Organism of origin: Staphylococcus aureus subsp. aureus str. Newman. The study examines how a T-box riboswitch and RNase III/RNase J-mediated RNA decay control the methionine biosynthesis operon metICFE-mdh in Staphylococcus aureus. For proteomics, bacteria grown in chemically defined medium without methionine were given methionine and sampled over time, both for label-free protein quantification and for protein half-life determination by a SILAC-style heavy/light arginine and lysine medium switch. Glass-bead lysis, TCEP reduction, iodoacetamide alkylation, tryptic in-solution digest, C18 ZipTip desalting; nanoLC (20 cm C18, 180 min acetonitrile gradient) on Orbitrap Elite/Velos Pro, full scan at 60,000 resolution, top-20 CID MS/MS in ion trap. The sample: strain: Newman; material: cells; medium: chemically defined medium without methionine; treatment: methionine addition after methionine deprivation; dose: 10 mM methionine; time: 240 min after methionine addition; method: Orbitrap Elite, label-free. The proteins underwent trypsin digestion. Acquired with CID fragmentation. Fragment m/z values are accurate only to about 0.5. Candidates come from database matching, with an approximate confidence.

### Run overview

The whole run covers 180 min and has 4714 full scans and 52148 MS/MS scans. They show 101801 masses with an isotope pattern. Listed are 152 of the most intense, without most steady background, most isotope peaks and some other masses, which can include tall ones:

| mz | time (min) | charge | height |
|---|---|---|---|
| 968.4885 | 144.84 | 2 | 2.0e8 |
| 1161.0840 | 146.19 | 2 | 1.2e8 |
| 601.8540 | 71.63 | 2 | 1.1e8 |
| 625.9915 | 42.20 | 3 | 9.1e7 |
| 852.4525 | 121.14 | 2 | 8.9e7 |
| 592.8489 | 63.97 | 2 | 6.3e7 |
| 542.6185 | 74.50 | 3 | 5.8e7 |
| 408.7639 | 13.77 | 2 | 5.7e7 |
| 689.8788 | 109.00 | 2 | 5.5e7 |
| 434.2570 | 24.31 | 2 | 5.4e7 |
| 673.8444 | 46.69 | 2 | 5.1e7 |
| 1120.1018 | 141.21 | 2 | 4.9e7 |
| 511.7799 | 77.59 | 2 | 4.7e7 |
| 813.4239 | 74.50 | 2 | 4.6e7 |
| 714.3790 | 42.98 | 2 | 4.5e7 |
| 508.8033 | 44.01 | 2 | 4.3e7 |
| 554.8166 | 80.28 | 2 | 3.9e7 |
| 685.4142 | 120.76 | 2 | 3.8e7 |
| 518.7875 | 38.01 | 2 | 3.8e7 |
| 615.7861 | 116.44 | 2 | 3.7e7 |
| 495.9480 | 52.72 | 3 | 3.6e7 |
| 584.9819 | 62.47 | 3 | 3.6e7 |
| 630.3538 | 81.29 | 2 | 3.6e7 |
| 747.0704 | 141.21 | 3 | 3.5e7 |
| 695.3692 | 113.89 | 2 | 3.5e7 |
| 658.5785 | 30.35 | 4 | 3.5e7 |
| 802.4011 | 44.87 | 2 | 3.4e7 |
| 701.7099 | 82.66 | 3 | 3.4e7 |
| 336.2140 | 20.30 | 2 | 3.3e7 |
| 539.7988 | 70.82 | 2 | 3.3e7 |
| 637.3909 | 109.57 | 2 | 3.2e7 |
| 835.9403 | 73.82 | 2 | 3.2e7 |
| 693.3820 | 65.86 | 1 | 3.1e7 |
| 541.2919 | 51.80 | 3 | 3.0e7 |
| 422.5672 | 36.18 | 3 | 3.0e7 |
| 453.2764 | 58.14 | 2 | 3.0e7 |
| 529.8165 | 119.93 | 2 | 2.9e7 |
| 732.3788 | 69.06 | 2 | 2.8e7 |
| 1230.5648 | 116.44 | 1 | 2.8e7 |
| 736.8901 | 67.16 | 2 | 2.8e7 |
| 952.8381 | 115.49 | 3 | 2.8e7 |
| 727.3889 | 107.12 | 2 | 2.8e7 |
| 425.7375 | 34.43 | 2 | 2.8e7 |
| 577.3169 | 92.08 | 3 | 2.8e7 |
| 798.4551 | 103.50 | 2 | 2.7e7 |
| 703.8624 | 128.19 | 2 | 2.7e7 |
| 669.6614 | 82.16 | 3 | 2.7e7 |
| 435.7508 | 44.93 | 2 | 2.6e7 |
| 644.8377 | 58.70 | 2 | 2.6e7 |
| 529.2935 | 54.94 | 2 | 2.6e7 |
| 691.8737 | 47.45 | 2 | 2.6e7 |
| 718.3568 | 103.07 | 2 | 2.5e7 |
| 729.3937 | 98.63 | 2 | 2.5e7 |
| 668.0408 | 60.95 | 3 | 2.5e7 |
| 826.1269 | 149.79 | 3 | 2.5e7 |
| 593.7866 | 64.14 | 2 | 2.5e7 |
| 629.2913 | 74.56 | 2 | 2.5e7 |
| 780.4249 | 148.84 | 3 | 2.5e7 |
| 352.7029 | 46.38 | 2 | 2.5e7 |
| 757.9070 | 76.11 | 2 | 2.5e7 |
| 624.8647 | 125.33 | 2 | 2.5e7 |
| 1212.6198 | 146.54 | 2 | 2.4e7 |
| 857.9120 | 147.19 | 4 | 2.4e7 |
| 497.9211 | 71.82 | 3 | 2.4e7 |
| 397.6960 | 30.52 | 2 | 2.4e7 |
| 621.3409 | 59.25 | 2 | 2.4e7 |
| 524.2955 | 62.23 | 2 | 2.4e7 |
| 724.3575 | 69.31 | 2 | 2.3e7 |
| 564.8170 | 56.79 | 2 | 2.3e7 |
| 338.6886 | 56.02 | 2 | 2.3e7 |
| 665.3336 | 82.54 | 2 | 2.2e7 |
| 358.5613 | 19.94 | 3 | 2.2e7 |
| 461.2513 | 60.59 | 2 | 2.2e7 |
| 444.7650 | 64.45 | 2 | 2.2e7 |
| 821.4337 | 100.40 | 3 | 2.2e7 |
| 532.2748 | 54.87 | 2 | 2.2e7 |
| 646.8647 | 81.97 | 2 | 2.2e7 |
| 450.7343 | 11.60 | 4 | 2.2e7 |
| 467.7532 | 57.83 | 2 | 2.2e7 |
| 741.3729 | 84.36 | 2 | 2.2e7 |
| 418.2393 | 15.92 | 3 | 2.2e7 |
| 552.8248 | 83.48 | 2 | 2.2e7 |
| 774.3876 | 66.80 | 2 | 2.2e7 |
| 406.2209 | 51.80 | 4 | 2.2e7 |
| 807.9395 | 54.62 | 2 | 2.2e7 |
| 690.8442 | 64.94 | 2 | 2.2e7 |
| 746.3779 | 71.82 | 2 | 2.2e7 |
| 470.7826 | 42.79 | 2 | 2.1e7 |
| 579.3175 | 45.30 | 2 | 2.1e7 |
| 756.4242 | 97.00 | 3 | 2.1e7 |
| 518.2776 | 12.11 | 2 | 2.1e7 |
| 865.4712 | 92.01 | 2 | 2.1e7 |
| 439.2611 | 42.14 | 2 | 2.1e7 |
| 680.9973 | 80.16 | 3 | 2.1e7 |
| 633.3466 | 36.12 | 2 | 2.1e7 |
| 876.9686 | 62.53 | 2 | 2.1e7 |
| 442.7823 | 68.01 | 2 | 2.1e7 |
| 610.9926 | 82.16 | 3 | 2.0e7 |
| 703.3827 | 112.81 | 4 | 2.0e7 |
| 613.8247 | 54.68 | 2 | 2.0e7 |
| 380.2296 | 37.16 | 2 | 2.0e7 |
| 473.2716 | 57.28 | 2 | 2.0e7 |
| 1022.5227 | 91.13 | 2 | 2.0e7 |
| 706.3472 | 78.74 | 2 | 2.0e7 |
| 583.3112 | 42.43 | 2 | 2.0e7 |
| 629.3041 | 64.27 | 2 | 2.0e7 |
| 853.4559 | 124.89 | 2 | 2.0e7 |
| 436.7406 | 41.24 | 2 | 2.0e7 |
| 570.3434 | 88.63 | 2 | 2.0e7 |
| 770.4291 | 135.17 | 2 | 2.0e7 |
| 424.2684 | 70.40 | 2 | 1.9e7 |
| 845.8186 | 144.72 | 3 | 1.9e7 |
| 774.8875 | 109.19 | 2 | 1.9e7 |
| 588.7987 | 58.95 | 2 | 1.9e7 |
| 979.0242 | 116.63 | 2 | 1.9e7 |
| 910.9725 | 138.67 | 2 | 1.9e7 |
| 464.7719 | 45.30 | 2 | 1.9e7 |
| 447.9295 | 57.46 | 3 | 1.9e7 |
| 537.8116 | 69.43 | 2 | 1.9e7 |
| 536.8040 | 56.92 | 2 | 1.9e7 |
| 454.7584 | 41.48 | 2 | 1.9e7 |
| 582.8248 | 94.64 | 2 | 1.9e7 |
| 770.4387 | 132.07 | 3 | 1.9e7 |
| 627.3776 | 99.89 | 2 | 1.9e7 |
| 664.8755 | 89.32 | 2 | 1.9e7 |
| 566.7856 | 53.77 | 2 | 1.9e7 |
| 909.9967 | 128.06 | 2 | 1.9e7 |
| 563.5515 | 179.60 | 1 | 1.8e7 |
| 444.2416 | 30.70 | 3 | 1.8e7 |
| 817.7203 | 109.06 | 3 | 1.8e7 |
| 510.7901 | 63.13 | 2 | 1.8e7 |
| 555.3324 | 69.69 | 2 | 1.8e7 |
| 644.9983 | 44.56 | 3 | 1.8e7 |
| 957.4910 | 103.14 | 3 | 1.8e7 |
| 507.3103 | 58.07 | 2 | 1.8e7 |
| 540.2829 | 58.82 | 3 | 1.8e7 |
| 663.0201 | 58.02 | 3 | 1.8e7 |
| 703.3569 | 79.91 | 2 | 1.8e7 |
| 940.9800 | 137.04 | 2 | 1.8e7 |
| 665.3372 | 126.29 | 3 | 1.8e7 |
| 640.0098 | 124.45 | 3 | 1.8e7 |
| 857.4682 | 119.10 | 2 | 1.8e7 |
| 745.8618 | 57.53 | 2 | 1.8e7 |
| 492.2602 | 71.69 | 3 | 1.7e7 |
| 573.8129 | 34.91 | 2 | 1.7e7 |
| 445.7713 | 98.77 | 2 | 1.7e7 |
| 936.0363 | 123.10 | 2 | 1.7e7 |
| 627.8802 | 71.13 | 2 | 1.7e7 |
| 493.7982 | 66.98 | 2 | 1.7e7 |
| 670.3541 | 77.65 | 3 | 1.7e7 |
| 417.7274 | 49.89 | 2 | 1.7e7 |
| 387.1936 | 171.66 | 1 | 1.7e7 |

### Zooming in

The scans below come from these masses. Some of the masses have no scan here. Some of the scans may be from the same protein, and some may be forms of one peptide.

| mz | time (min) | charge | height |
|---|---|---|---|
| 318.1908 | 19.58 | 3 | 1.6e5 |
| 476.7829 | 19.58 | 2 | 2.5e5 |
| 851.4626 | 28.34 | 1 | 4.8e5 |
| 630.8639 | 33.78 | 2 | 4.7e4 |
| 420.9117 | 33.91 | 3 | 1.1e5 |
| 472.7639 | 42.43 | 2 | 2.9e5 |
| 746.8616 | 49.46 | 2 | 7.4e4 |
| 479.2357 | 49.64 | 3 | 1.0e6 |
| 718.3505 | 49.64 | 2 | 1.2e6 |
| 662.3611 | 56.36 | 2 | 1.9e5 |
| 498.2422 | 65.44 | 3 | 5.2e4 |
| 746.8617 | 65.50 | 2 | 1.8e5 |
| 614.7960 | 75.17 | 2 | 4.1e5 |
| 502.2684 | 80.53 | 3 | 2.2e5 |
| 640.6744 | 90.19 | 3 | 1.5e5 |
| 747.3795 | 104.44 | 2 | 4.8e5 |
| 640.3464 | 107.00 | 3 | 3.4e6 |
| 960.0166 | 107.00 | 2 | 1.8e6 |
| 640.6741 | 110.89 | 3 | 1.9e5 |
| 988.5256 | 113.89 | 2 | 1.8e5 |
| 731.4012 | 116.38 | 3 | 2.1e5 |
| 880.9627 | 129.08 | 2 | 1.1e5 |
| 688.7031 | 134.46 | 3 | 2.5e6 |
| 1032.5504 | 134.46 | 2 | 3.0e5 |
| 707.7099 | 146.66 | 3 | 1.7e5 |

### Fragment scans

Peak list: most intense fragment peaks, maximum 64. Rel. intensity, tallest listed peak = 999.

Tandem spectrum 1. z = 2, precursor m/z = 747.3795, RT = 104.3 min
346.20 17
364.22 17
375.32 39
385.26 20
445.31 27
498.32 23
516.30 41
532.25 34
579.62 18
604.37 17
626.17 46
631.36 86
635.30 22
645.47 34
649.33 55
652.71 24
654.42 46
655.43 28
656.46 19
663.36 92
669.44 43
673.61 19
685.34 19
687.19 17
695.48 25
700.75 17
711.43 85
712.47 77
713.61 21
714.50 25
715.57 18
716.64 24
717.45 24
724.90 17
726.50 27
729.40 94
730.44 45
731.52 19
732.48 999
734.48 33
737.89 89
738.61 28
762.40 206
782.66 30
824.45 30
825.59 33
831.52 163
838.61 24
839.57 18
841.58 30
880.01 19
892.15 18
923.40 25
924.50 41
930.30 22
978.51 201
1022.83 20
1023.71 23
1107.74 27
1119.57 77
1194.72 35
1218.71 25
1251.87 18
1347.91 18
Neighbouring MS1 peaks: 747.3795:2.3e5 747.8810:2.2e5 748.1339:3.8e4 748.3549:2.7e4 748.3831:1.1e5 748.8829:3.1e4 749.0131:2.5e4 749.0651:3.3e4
Possible sequences:
1. ADISEFVPPYVEK (confidence 0.99)
Source protein: Phosphopantetheine adenylyltransferase (coaD, A6QFX8)
Annotation: 375.32 is y3 | 498.32 is b5-H2O | 516.30 is b5 | 635.30 is y5 | 654.42 is y11++ | 663.36 is b6 | 714.50 is y6-H2O | 732.48 is y6 | 734.48 is a7 | 737.89 is prec-H2O++ | 762.40 is b7 | 831.52 is y7 | 841.58 is b8-H2O | 978.51 is y8 | 1107.74 is y9 | 1119.57 is b10 | 1194.72 is y10 | 1218.71 is b11

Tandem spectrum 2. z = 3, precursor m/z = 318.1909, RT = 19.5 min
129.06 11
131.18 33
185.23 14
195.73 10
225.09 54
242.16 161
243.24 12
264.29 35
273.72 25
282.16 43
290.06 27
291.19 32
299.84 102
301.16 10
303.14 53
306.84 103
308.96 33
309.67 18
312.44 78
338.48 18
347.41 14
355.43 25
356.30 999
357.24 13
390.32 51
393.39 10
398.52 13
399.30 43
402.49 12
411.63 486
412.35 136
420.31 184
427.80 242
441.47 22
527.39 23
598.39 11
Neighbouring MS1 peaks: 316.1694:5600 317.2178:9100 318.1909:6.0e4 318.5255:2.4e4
Possible sequences:
1. LQLAHVGSK (confidence 0.90)
Source protein: Dihydrolipoyl dehydrogenase (lpdA, A0A0H3K8R2)
Annotation: 225.09 is b2-NH3 | 242.16 is b2 | 264.29 is y5++ | 282.16 is b5++ | 291.19 is y3 | 299.84 is y6++ | 355.43 is b3 | 356.30 is y7++ | 390.32 is y4 | 420.31 is y8++ | 527.39 is y5 | 598.39 is y6

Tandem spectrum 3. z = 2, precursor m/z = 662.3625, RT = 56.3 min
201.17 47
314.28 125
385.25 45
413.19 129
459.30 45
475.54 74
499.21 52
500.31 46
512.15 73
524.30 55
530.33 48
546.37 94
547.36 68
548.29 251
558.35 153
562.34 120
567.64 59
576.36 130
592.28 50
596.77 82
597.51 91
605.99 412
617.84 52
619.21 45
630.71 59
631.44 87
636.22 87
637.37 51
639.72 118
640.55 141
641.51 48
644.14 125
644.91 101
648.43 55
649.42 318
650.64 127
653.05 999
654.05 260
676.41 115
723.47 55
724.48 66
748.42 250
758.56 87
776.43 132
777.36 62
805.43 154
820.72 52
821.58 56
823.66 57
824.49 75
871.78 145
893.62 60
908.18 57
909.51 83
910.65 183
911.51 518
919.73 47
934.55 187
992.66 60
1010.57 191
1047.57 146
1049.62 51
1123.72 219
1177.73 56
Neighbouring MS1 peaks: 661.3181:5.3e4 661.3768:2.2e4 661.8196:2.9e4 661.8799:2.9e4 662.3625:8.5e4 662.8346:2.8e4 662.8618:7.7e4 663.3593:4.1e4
Possible sequences:
1. TVIVYVTD(cam)TQK (confidence 0.70)
2. something unlisted (confidence 0.30)
Source protein: HTH-type transcriptional regulator SarR (sarR, Q7A2M3), if the peptide is right
Annotation: 201.17 is b2 | 314.28 is b3 | 385.25 is a4 | 413.19 is b4 | 530.33 is y4-H2O | 548.29 is y4 | 558.35 is b5-H2O | 562.34 is y9++ | 576.36 is b5 | 631.44 is y5-H2O | 649.42 is y5 | 653.05 is prec-H2O++ | 748.42 is y6 | 758.56 is b7-H2O | 776.43 is b7 | 777.36 is b7 iso1 | 893.62 is y7-H2O | 911.51 is y7 | 992.66 is y8-H2O | 1010.57 is y8 | 1049.62 is b9 | 1123.72 is y9 | 1177.73 is b10

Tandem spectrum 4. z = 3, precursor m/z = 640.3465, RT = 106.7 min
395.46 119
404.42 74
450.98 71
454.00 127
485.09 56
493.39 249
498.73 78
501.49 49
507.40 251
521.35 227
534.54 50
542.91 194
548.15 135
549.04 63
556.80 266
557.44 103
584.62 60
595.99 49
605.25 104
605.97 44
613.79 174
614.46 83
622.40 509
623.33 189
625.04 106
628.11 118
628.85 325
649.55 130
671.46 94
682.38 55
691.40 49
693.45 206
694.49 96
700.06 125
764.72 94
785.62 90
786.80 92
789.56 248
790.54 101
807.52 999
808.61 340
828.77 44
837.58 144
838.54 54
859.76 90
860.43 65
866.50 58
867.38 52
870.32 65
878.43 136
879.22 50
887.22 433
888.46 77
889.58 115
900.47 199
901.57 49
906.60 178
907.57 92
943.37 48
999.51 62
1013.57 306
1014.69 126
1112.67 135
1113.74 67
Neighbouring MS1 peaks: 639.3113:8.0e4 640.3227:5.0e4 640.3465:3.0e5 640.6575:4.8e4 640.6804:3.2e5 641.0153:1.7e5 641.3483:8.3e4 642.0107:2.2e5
Possible sequences:
1. SKINDINDLVNATFQVK (confidence 0.99)
Source protein: HTH-type transcriptional regulator SarR (sarR, Q7A2M3)
Annotation: 404.42 is y7++ | 450.98 is b8++ | 454.00 is y8++ | 507.40 is b9++ | 521.35 is y4 | 556.80 is b10++ | 613.79 is b11++ | 622.40 is y5 | 623.33 is y5 iso1 | 625.04 is y11++ | 649.55 is b12++ | 671.46 is b6 | 693.45 is y6 | 694.49 is y6 iso1 | 700.06 is b13++ | 807.52 is y7 | 808.61 is y7 iso1 | 837.58 is b15++ | 887.22 is b16++ | 900.47 is b8 | 901.57 is b8 iso1 | 906.60 is y8 | 907.57 is y8 iso1 | 1013.57 is b9 | 1014.69 is b9 iso1 | 1112.67 is b10 | 1113.74 is b10 iso1

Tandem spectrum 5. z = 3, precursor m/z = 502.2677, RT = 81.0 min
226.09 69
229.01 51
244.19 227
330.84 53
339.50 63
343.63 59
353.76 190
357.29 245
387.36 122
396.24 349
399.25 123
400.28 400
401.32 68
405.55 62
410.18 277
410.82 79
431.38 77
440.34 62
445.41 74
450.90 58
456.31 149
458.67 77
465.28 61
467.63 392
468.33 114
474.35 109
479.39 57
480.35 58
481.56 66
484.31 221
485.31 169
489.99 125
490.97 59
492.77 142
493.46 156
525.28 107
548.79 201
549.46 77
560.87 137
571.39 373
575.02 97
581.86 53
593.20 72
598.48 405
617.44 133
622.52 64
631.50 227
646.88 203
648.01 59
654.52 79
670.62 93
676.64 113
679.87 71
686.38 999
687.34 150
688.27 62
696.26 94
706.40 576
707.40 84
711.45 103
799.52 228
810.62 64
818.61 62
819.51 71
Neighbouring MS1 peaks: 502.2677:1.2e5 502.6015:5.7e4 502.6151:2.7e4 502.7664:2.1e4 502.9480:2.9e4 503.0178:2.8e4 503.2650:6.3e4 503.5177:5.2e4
Possible sequences:
1. LKDYGELDDVLPK (confidence 0.99)
Source protein: Teichoic acids export ATP-binding protein TagH (tagH, Q9LC44)
Annotation: 244.19 is y2 | 343.63 is y6++ | 353.76 is b6++ | 357.29 is y3 or b3 | 400.28 is y7++ | 410.18 is b7++ | 456.31 is y4 | 467.63 is b8++ | 484.31 is y9-H2O++ | 493.46 is y9++ | 525.28 is b9++ | 571.39 is y5 | 575.02 is y10++ or b10++ | 631.50 is b11++ | 679.87 is b12++ | 686.38 is y6 | 687.34 is y6 iso1 | 696.26 is y12++ | 706.40 is b6 | 707.40 is b6 iso1 | 799.52 is y7 | 819.51 is b7

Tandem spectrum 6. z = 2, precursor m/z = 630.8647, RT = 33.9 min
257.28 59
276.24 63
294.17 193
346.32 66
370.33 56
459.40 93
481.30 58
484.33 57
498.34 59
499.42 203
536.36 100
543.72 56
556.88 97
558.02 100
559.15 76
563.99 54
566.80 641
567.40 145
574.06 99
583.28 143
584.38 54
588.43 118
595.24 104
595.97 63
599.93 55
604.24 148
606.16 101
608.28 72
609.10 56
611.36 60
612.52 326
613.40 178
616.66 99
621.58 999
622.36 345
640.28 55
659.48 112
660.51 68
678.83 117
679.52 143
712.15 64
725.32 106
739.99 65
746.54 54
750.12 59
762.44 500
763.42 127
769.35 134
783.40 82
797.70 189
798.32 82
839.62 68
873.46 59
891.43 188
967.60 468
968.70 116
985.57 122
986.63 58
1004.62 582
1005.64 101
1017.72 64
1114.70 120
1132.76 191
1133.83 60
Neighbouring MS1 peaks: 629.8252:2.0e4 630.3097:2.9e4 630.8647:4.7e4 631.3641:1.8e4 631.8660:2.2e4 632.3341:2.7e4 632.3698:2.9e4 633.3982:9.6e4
Possible sequences:
1. KKLEPEIEFK (confidence 0.99)
Source protein: Riboflavin biosynthesis protein RibBA (ribBA, Q99TA0)
Annotation: 257.28 is b2 | 276.24 is y2-H2O | 294.17 is y2 | 370.33 is b3 | 481.30 is b4-H2O | 499.42 is b4 | 536.36 is y4 | 558.02 is b9++ or y9-H2O++ | 566.80 is y9++ | 621.58 is prec-H2O++ | 762.44 is y6 | 763.42 is y6 iso1 | 873.46 is y7-H2O | 891.43 is y7 | 967.60 is b8 | 968.70 is b8 iso1 | 1004.62 is y8 | 1005.64 is y8 iso1 | 1114.70 is b9 | 1132.76 is y9 | 1133.83 is y9 iso1

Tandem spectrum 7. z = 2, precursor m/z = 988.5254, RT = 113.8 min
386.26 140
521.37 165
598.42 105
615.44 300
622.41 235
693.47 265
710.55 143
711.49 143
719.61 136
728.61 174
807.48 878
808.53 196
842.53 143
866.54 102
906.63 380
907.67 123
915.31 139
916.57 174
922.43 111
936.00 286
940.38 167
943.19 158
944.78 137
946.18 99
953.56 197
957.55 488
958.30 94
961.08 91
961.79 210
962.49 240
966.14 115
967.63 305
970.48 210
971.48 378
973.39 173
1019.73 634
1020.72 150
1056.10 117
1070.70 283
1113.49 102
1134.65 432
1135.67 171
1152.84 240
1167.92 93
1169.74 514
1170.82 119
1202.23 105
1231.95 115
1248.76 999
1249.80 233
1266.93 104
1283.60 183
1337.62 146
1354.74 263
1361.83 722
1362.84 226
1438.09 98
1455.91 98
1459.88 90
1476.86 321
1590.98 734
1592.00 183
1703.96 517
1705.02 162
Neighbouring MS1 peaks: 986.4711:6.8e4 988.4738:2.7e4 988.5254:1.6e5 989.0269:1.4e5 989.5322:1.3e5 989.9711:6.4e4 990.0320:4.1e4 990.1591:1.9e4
Compared with scan 4, the neutral mass is about 57.02 Da heavier. The peaks in common include scan 4's y4, y5, y6, y7 and y8. Moved by the same mass: that scan's b8 to 957.55, b9 to 1070.70, b10 to 1169.74.
Possible sequences:
1. (cam)-SKINDINDLVNATFQVK (confidence 0.60)
2. SK(cam)INDINDLVNATFQVK (confidence 0.10)
3. something unlisted (confidence 0.30)
Too few site-determining ions to place the modification firmly.
Source protein: HTH-type transcriptional regulator SarR (sarR, Q7A2M3), if the peptide is right
Annotation (top candidate): 386.26 is b3 | 521.37 is y4 | 598.42 is b5-NH3 | 615.44 is b5 | 622.41 is y5 | 693.47 is y6 | 710.55 is b6-H2O | 711.49 is b6-NH3 | 728.61 is b6 or b13++ | 807.48 is y7 | 808.53 is y7 iso1 | 842.53 is b7 | 906.63 is y8 | 907.67 is y8 iso1 | 916.57 is y16++ | 957.55 is b8 | 1019.73 is y9 | 1020.72 is y9 iso1 | 1070.70 is b9 | 1134.65 is y10 | 1135.67 is y10 iso1 | 1169.74 is b10 | 1170.82 is b10 iso1 | 1248.76 is y11 | 1249.80 is y11 iso1 | 1283.60 is b11 | 1354.74 is b12 | 1361.83 is y12 | 1362.84 is y12 iso1 | 1455.91 is b13 | 1459.88 is y13-NH3 | 1476.86 is y13 | 1590.98 is y14 | 1592.00 is y14 iso1 | 1703.96 is y15 | 1705.02 is y15 iso1

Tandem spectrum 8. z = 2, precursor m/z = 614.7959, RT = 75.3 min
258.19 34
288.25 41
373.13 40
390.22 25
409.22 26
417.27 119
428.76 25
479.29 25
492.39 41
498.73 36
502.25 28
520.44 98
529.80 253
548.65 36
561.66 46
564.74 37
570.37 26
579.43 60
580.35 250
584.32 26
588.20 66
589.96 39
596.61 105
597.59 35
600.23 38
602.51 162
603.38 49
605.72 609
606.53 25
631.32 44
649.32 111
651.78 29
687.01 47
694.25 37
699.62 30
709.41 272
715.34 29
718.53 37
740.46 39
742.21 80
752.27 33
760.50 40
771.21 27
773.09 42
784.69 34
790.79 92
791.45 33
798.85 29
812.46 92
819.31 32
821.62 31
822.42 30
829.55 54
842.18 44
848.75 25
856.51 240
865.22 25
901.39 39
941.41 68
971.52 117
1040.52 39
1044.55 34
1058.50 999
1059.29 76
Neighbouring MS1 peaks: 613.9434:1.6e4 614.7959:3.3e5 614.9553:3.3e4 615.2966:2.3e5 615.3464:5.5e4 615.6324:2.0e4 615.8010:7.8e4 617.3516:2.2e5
Possible sequences:
1. AVSDFEYELR (confidence 0.99)
Source protein: Phosphopantetheine adenylyltransferase (coaD, A6QFX8)
Annotation: 258.19 is b3 | 288.25 is y2 | 373.13 is b4 | 417.27 is y3 | 428.76 is y6++ | 502.25 is b5-H2O | 529.80 is y8++ | 580.35 is y4 | 605.72 is prec-H2O++ | 631.32 is b6-H2O | 649.32 is b6 | 709.41 is y5 | 812.46 is b7 | 856.51 is y6 | 941.41 is b8 | 971.52 is y7 | 1040.52 is y8-H2O | 1058.50 is y8

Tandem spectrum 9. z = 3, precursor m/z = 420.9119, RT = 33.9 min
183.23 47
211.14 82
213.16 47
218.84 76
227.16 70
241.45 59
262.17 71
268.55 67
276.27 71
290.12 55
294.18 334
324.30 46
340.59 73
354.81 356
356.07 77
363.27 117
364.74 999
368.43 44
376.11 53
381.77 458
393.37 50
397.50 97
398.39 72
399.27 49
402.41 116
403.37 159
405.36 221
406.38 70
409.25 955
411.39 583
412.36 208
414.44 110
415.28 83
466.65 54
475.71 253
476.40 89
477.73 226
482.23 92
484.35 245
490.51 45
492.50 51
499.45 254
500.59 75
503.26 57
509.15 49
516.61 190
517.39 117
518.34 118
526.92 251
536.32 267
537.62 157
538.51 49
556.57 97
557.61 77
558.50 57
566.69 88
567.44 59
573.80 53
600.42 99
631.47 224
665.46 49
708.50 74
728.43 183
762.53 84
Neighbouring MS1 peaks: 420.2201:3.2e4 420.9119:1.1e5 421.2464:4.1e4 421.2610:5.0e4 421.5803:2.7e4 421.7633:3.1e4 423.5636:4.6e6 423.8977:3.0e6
Same neutral mass as scan 6, at another charge and at about the same time. The peaks in common include scan 6's b4, y2, y4, y6 and y9++.
Possible sequences:
1. KKLEPEIEFK (confidence 0.99)
Source protein: Riboflavin biosynthesis protein RibBA (ribBA, Q99TA0)
Annotation: 294.18 is y2 | 363.27 is b6++ | 381.77 is y6++ | 482.23 is b4-NH3 | 484.35 is b8++ | 499.45 is b4 | 500.59 is b4 iso1 | 518.34 is y4-H2O | 536.32 is y4 | 566.69 is y9++ | 665.46 is y5 | 762.53 is y6

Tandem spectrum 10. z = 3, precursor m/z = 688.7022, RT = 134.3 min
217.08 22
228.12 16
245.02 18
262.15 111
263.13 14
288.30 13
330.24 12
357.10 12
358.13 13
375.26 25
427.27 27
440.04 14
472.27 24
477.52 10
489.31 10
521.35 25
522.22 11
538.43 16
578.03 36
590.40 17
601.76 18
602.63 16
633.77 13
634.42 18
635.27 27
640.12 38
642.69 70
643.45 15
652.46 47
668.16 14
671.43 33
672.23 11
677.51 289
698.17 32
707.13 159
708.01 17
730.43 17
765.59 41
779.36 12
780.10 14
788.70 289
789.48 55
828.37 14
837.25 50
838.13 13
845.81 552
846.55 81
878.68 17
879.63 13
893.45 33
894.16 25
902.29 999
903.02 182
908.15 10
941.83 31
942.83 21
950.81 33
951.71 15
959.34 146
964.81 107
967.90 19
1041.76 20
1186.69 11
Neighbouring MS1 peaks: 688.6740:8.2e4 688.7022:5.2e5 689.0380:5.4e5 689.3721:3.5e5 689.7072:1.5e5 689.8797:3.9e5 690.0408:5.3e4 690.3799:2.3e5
Possible sequences:
1. FNLNYEEIYILNHILR (confidence 0.99)
Source protein: HTH-type transcriptional regulator SarR (sarR, Q7A2M3)
Annotation: 262.15 is b2 | 375.26 is b3 | 472.27 is b4-NH3 | 578.03 is y9++ | 642.69 is y10++ | 707.13 is y11++ or b11++ | 765.59 is y6 | 788.70 is y12++ | 845.81 is y13++ | 902.29 is y14++ | 959.34 is y15++ | 1041.76 is y8

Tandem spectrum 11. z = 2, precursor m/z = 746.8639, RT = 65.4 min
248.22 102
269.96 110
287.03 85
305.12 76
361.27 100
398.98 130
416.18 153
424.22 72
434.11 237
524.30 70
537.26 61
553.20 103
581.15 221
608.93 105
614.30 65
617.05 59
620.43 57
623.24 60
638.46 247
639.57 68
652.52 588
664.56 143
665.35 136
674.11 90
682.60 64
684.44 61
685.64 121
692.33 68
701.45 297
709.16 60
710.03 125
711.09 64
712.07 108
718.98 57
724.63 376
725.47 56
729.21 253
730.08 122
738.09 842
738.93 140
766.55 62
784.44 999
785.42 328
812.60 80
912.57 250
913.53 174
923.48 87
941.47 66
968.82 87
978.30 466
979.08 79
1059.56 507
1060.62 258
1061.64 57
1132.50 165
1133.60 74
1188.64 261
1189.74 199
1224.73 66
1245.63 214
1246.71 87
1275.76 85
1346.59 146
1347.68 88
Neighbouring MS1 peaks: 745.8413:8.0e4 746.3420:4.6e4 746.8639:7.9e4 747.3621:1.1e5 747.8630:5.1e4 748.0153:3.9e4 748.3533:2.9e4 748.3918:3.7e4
Possible sequences:
1. (cam)-C(cam)SEFKPYYLTK (confidence 0.90)
Source protein: HTH-type transcriptional regulator SarR (sarR, Q7A2M3)
Annotation: 248.22 is y2 | 287.03 is b2-H2O | 305.12 is b2 | 361.27 is y3 | 416.18 is b3-H2O | 434.11 is b3 | 524.30 is y4 | 553.20 is a4 | 581.15 is b4 | 638.46 is y10++ | 692.33 is b5-NH3 | 709.16 is b5 | 738.09 is prec-H2O++ | 766.55 is y6-H2O | 784.44 is y6 | 785.42 is y6 iso1 | 912.57 is y7 | 913.53 is y7 iso1 | 941.47 is a7 | 1059.56 is y8 | 1060.62 is y8 iso1 | 1132.50 is b8 | 1133.60 is b8 iso1 | 1188.64 is y9 | 1189.74 is y9 iso1 | 1245.63 is b9 | 1246.71 is b9 iso1 | 1275.76 is y10 | 1346.59 is b10 | 1347.68 is b10 iso1

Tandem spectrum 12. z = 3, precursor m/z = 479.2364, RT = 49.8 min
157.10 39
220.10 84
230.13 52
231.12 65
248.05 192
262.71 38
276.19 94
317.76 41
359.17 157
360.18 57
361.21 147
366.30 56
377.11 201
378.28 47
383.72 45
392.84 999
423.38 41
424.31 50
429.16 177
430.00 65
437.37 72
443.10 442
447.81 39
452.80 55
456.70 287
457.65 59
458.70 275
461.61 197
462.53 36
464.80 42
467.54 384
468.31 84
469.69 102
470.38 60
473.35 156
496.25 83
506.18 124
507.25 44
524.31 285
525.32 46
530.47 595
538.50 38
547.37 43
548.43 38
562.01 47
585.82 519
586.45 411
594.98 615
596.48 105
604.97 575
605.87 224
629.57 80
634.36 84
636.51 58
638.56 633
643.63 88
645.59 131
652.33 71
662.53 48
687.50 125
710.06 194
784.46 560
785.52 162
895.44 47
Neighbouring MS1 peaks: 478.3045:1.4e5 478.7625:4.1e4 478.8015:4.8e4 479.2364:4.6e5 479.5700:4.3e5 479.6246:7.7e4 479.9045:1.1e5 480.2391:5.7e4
Against scan 11, the neutral mass is about 57.03 Da lighter. Shared peaks include scan 11's y3, y4, y6 and y10++. Moved by the same mass: scan 11's b2 to 248.05, b3 to 377.11, b5 to 652.33.
Possible sequences:
1. C(cam)SEFKPYYLTK (confidence 0.99)
Source protein: HTH-type transcriptional regulator SarR (sarR, Q7A2M3)
Annotation: 220.10 is a2 | 248.05 is b2 | 359.17 is b3-H2O | 361.21 is y3 | 377.11 is b3 | 378.28 is b3 iso1 | 383.72 is y6-H2O++ | 392.84 is y6++ | 456.70 is b7++ or y7++ | 473.35 is prec-H2O+++ | 506.18 is b4-H2O | 524.31 is y4 | 525.32 is y4 iso1 | 530.47 is y8++ | 585.82 is b9-H2O++ or y9-H2O++ | 594.98 is y9++ or b9++ | 638.56 is y10++ | 645.59 is b10++ | 652.33 is b5 | 687.50 is y5 | 784.46 is y6 | 785.52 is y6 iso1

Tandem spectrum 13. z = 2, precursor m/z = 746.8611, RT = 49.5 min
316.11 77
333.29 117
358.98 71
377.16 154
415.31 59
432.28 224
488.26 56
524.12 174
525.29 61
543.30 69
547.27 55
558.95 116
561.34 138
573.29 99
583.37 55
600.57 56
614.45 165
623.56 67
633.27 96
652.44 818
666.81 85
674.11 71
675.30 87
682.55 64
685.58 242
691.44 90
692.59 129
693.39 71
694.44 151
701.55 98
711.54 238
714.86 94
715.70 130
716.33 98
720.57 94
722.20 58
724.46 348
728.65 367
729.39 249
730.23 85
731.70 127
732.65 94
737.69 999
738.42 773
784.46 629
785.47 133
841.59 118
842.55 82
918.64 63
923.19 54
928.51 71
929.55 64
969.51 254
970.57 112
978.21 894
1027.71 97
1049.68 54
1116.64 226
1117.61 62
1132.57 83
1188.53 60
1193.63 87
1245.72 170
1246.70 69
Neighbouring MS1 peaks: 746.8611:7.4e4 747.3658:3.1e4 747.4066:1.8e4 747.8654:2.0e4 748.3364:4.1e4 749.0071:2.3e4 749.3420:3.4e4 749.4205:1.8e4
Compared with scan 12, the neutral mass is about 57.02 Da heavier. Recurring here: scan 12's b3 and y6. Shifted by that mass, divided by the ion's charge: scan 12's y8++ to 558.95, y10++ to 666.81.
Possible sequences:
1. C(cam)SEFK(cam)PYYLTK (confidence 0.65)
2. something unlisted (confidence 0.35)
Source protein: HTH-type transcriptional regulator SarR (sarR, Q7A2M3), if the peptide is right
Annotation: 358.98 is b3-H2O | 377.16 is b3 | 524.12 is b4 | 525.29 is b4 iso1 | 558.95 is y8++ | 666.81 is y10++ | 691.44 is b5-H2O | 737.69 is prec-H2O++ | 784.46 is y6 | 785.47 is y6 iso1 | 969.51 is y7 or b7 | 1116.64 is y8 | 1117.61 is y8 iso1 | 1132.57 is b8 | 1245.72 is y9 or b9

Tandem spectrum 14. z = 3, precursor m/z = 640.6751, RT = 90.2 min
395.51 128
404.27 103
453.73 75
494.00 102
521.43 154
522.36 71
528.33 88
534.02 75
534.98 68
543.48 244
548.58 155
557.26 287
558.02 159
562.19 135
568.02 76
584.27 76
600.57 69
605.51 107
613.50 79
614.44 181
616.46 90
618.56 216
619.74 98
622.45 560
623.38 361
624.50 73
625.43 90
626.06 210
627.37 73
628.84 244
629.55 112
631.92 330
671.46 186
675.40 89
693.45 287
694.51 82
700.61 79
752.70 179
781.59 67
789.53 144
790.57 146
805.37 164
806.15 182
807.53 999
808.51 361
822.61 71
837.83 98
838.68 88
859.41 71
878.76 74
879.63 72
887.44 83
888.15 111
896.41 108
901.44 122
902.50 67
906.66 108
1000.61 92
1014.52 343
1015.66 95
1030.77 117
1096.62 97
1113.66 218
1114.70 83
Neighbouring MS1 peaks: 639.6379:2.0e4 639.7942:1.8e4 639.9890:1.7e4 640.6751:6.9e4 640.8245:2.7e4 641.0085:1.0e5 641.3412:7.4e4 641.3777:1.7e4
Against scan 4, the neutral mass is about 0.99 Da heavier. The peaks in common include scan 4's y4, y5, y6, y7, y7++, y8, y8++ and y11++.
Possible sequences:
1. SKINDIN(deam)DLVNATFQVK (confidence 0.95)
Source protein: HTH-type transcriptional regulator SarR (sarR, Q7A2M3)
Annotation: 404.27 is y7++ | 453.73 is y8++ | 521.43 is y4 | 522.36 is y4 iso1 | 568.02 is y10++ | 605.51 is b11-H2O++ or y5-NH3 | 614.44 is b11++ | 622.45 is y5 | 625.43 is y11++ | 671.46 is b6 | 693.45 is y6 | 694.51 is y6 iso1 | 700.61 is b13++ | 789.53 is y7-H2O | 807.53 is y7 | 808.51 is y7 iso1 | 887.44 is b16++ | 901.44 is b8 | 902.50 is b8 iso1 | 906.66 is y8 | 1014.52 is b9 | 1015.66 is b9 iso1 | 1113.66 is b10 | 1114.70 is b10 iso1

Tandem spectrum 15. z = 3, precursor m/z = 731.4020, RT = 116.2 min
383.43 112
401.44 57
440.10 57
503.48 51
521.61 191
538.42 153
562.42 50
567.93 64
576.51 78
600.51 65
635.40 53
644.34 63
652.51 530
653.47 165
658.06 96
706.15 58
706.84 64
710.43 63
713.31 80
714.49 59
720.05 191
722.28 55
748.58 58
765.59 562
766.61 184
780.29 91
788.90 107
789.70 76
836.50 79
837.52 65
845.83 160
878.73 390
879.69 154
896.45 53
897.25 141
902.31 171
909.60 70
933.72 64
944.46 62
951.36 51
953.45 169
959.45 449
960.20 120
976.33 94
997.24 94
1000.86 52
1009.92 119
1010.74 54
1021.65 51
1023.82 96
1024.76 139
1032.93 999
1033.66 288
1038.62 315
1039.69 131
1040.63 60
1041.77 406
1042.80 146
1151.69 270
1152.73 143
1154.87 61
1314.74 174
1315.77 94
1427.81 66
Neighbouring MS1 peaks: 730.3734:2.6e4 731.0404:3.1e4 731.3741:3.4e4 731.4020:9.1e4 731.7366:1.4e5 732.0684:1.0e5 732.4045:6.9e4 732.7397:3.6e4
Relative to scan 10, this peptide measures about 128.10 Da heavier. The peaks in common include scan 10's y6, y8, y12++, y13++, y14++ and y15++. Shifted by that mass: that scan's b3 to 503.48 (b4 here).
Possible sequences:
1. KFNLNYEEIYILNHILR (confidence 0.99)
Source protein: HTH-type transcriptional regulator SarR (sarR, Q7A2M3)
Annotation: 383.43 is y3-H2O or y6++ | 401.44 is y3 | 440.10 is y7++ | 503.48 is b4 | 521.61 is y8++ | 538.42 is y4 | 576.51 is b9++ | 600.51 is b5-NH3 | 652.51 is y5 | 653.47 is y5 iso1 | 658.06 is b10++ | 748.58 is y6-NH3 | 765.59 is y6 | 766.61 is y6 iso1 | 788.90 is y12++ | 845.83 is y13++ | 878.73 is y7 | 879.69 is y7 iso1 | 902.31 is y14++ | 909.60 is b7 | 953.45 is b15++ | 959.45 is y15++ | 1009.92 is b16++ | 1021.65 is b8-NH3 | 1023.82 is y16-H2O++ | 1032.93 is y16++ | 1038.62 is b8 | 1039.69 is b8 iso1 | 1041.77 is y8 | 1042.80 is y8 iso1 | 1151.69 is b9 | 1152.73 is b9 iso1 | 1154.87 is y9 | 1314.74 is b10 | 1315.77 is b10 iso1 | 1427.81 is b11

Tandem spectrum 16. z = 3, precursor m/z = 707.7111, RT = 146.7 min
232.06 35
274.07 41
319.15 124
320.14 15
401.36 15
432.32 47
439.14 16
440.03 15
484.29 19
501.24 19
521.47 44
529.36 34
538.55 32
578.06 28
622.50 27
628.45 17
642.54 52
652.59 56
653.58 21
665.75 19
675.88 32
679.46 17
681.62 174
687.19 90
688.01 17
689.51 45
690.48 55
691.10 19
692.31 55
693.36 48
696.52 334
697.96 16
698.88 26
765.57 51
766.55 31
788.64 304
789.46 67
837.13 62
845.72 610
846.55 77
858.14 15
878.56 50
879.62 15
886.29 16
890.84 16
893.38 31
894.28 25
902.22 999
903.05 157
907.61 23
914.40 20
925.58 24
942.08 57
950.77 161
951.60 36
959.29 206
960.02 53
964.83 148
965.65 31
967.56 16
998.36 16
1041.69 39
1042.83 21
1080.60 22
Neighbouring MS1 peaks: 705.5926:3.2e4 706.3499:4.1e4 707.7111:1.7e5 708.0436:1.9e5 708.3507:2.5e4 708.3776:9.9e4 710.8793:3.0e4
Compared with scan 10, the neutral mass is about 57.03 Da heavier. Shared peaks include scan 10's y6, y8, y9++, y10++, y12++, y13++, y14++ and y15++. Moved by the same mass: that scan's b2 to 319.15, b3 to 432.32.
Possible sequences:
1. (cam)-FNLNYEEIYILNHILR (confidence 0.80)
2. something unlisted (confidence 0.20)
Source protein: HTH-type transcriptional regulator SarR (sarR, Q7A2M3), if the peptide is right
Annotation: 319.15 is b2 | 432.32 is b3 | 529.36 is b4-NH3 | 538.55 is y4 | 578.06 is y9++ | 622.50 is b9++ | 642.54 is y10++ | 652.59 is y5 | 653.58 is y5 iso1 | 692.31 is b5-NH3 | 765.57 is y6 | 766.55 is y6 iso1 | 788.64 is y12++ | 845.72 is y13++ | 878.56 is y7 | 879.62 is y7 iso1 | 902.22 is y14++ | 959.29 is y15++ | 1041.69 is y8 | 1042.83 is y8 iso1 | 1080.60 is b8

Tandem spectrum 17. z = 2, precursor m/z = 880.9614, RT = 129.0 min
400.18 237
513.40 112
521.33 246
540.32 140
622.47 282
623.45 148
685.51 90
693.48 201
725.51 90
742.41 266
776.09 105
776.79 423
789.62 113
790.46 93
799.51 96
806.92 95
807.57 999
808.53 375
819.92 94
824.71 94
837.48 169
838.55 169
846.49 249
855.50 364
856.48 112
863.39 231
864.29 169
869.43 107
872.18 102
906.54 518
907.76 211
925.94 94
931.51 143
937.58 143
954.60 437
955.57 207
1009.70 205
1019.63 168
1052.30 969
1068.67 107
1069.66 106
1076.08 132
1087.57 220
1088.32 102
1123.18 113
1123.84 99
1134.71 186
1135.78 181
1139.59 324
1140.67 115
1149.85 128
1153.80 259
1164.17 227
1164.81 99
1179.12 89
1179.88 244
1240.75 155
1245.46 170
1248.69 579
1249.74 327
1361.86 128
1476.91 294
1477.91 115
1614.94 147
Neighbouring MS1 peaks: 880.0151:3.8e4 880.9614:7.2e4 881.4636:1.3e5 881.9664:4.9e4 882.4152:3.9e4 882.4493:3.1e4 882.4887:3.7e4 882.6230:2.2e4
Relative to scan 4, this peptide measures about 158.11 Da lighter. The peaks in common include that scan's y4, y5, y6, y7 and y8. Shifted by that mass: that scan's b6 to 513.40 (b4 here), b8 to 742.41 (b6 here), b9 to 855.50 (b7 here), b10 to 954.60 (b8 here).
Possible sequences:
1. (cam)-INDINDLVNATFQVK (confidence 0.60)
2. IND(cam)INDLVNATFQVK (confidence 0.05)
3. something unlisted (confidence 0.35)
Too few site-determining ions to place the modification firmly.
Source protein: HTH-type transcriptional regulator SarR (sarR, Q7A2M3), if the peptide is right
Annotation (top candidate): 400.18 is b3 | 513.40 is b4 | 521.33 is y4 | 622.47 is y5 | 623.45 is y5 iso1 | 693.48 is y6 | 742.41 is b6 | 807.57 is y7 | 808.53 is y7 iso1 | 837.48 is b7-H2O | 855.50 is b7 | 856.48 is b7 iso1 | 872.18 is prec-H2O++ | 906.54 is y8 | 937.58 is b8-NH3 | 954.60 is b8 | 955.57 is b8 iso1 | 1019.63 is y9 | 1068.67 is b9 | 1134.71 is y10 | 1139.59 is b10 | 1140.67 is b10 iso1 | 1240.75 is b11 | 1248.69 is y11 | 1249.74 is y11 iso1 | 1361.86 is y12 | 1476.91 is y13 | 1477.91 is y13 iso1 | 1614.94 is b14

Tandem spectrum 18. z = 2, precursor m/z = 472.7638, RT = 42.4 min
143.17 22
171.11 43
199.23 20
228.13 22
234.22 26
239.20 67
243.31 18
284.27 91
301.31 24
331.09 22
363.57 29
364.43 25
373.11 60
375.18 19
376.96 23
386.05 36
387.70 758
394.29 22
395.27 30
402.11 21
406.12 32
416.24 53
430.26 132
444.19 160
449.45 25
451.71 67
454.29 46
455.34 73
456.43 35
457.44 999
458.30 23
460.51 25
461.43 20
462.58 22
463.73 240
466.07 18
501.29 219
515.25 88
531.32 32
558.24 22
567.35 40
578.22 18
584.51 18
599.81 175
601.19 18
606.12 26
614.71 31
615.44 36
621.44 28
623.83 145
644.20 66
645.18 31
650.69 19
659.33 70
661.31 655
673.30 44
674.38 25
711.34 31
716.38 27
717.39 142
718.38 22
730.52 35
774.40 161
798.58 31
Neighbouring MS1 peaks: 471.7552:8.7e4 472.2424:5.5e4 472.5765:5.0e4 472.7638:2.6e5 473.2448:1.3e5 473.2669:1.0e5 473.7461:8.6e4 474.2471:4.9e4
Possible sequences:
1. GLIC(cam)APVSK (confidence 0.99)
Source protein: Riboflavin biosynthesis protein RibBA (ribBA, Q99TA0)
Annotation: 143.17 is a2 | 171.11 is b2 | 234.22 is y2 | 284.27 is b3 | 387.70 is y7++ | 416.24 is a4 | 430.26 is y4 | 444.19 is b4 | 463.73 is prec-H2O++ | 501.29 is y5 | 515.25 is b5 | 661.31 is y6 | 711.34 is b7 | 774.40 is y7

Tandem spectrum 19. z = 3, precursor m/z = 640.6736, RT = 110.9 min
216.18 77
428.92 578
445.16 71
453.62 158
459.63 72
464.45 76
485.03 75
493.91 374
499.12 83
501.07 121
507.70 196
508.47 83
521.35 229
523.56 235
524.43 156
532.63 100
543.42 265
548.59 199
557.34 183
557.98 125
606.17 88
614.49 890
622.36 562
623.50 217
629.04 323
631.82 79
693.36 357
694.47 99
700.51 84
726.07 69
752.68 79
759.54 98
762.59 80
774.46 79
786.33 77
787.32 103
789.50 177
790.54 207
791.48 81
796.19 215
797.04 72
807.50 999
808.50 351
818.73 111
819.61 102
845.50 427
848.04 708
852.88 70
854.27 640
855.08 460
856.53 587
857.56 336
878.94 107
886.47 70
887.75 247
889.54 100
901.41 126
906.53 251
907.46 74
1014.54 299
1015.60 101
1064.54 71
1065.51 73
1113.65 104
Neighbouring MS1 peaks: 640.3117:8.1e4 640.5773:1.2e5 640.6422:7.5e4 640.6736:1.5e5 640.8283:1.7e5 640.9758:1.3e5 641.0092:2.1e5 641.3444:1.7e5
Same precursor as scan 14, but 21 min later. Recurring here: scan 14's b11++, b13++, b16++, y4, y5, y6, y7 and y8.
Possible sequences:
1. SKINDIN(deam)DLVNATFQVK (confidence 0.80)
2. SKIN(deam)DINDLVNATFQVK (confidence 0.15)
Too few site-determining ions to place the modification firmly.
Source protein: HTH-type transcriptional regulator SarR (sarR, Q7A2M3)
Annotation (top candidate): 216.18 is b2 | 507.70 is b9++ | 521.35 is y4 | 557.34 is b10++ | 614.49 is b11++ | 622.36 is y5 | 623.50 is y5 iso1 | 693.36 is y6 | 694.47 is y6 iso1 | 700.51 is b13++ | 786.33 is b7 | 789.50 is y7-H2O | 807.50 is y7 | 808.50 is y7 iso1 | 852.88 is y15++ | 878.94 is b16-NH3++ or b16-H2O++ | 887.75 is b16++ | 889.54 is y8-NH3 | 901.41 is b8 | 906.53 is y8 | 907.46 is y8 iso1 | 1014.54 is b9 | 1015.60 is b9 iso1 | 1113.65 is b10

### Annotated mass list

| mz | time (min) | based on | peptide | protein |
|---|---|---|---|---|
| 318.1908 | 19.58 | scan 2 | LQLAHVGSK | lpdA |
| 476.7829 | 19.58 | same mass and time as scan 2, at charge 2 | LQLAHVGSK | lpdA |
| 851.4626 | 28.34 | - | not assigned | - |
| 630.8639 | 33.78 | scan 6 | KKLEPEIEFK | ribBA |
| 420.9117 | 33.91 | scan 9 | KKLEPEIEFK | ribBA |
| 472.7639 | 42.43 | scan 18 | GLIC(cam)APVSK | ribBA |
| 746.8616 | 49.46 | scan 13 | C(cam)SEFK(cam)PYYLTK (uncertain) | sarR, if the peptide is right |
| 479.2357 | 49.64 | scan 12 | C(cam)SEFKPYYLTK | sarR |
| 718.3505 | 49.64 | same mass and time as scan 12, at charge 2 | C(cam)SEFKPYYLTK | sarR |
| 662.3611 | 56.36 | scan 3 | TVIVYVTD(cam)TQK (uncertain) | sarR, if the peptide is right |
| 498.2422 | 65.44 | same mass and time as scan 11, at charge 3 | (cam)-C(cam)SEFKPYYLTK | sarR |
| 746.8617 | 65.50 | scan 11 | (cam)-C(cam)SEFKPYYLTK | sarR |
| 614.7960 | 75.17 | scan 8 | AVSDFEYELR | coaD |
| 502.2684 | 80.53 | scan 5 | LKDYGELDDVLPK | tagH |
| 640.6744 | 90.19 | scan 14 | SKINDIN(deam)DLVNATFQVK | sarR |
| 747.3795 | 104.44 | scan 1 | ADISEFVPPYVEK | coaD |
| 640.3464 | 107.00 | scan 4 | SKINDINDLVNATFQVK | sarR |
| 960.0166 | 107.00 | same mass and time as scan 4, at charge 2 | SKINDINDLVNATFQVK | sarR |
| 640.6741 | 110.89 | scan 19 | SKINDIN(deam)DLVNATFQVK (site uncertain) | sarR |
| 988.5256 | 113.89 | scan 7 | (cam)-SKINDINDLVNATFQVK (uncertain) | sarR, if the peptide is right |
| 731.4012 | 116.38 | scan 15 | KFNLNYEEIYILNHILR | sarR |
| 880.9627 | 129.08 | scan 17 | (cam)-INDINDLVNATFQVK (uncertain) | sarR, if the peptide is right |
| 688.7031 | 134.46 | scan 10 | FNLNYEEIYILNHILR | sarR |
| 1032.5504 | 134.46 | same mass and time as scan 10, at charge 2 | FNLNYEEIYILNHILR | sarR |
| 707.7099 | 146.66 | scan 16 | (cam)-FNLNYEEIYILNHILR (uncertain) | sarR, if the peptide is right |

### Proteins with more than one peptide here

- Scans 1 and 8: 2 peptides of Phosphopantetheine adenylyltransferase (coaD, A6QFX8). These scans cover residues 93-102 and 141-153 of its 160 residues.
- Scans 4, 10, 11, 12, 14, 15 and 19: 4 peptides of HTH-type transcriptional regulator SarR (sarR, Q7A2M3). These scans cover residues 2-18, 27-43 and 57-67 of its 115 residues. Scans 3, 7, 13, 16 and 17 may belong here too.
- Scans 6, 9 and 18: 2 peptides of Riboflavin biosynthesis protein RibBA (ribBA, Q99TA0). These scans cover residues 54-62 and 199-208 of its 393 residues.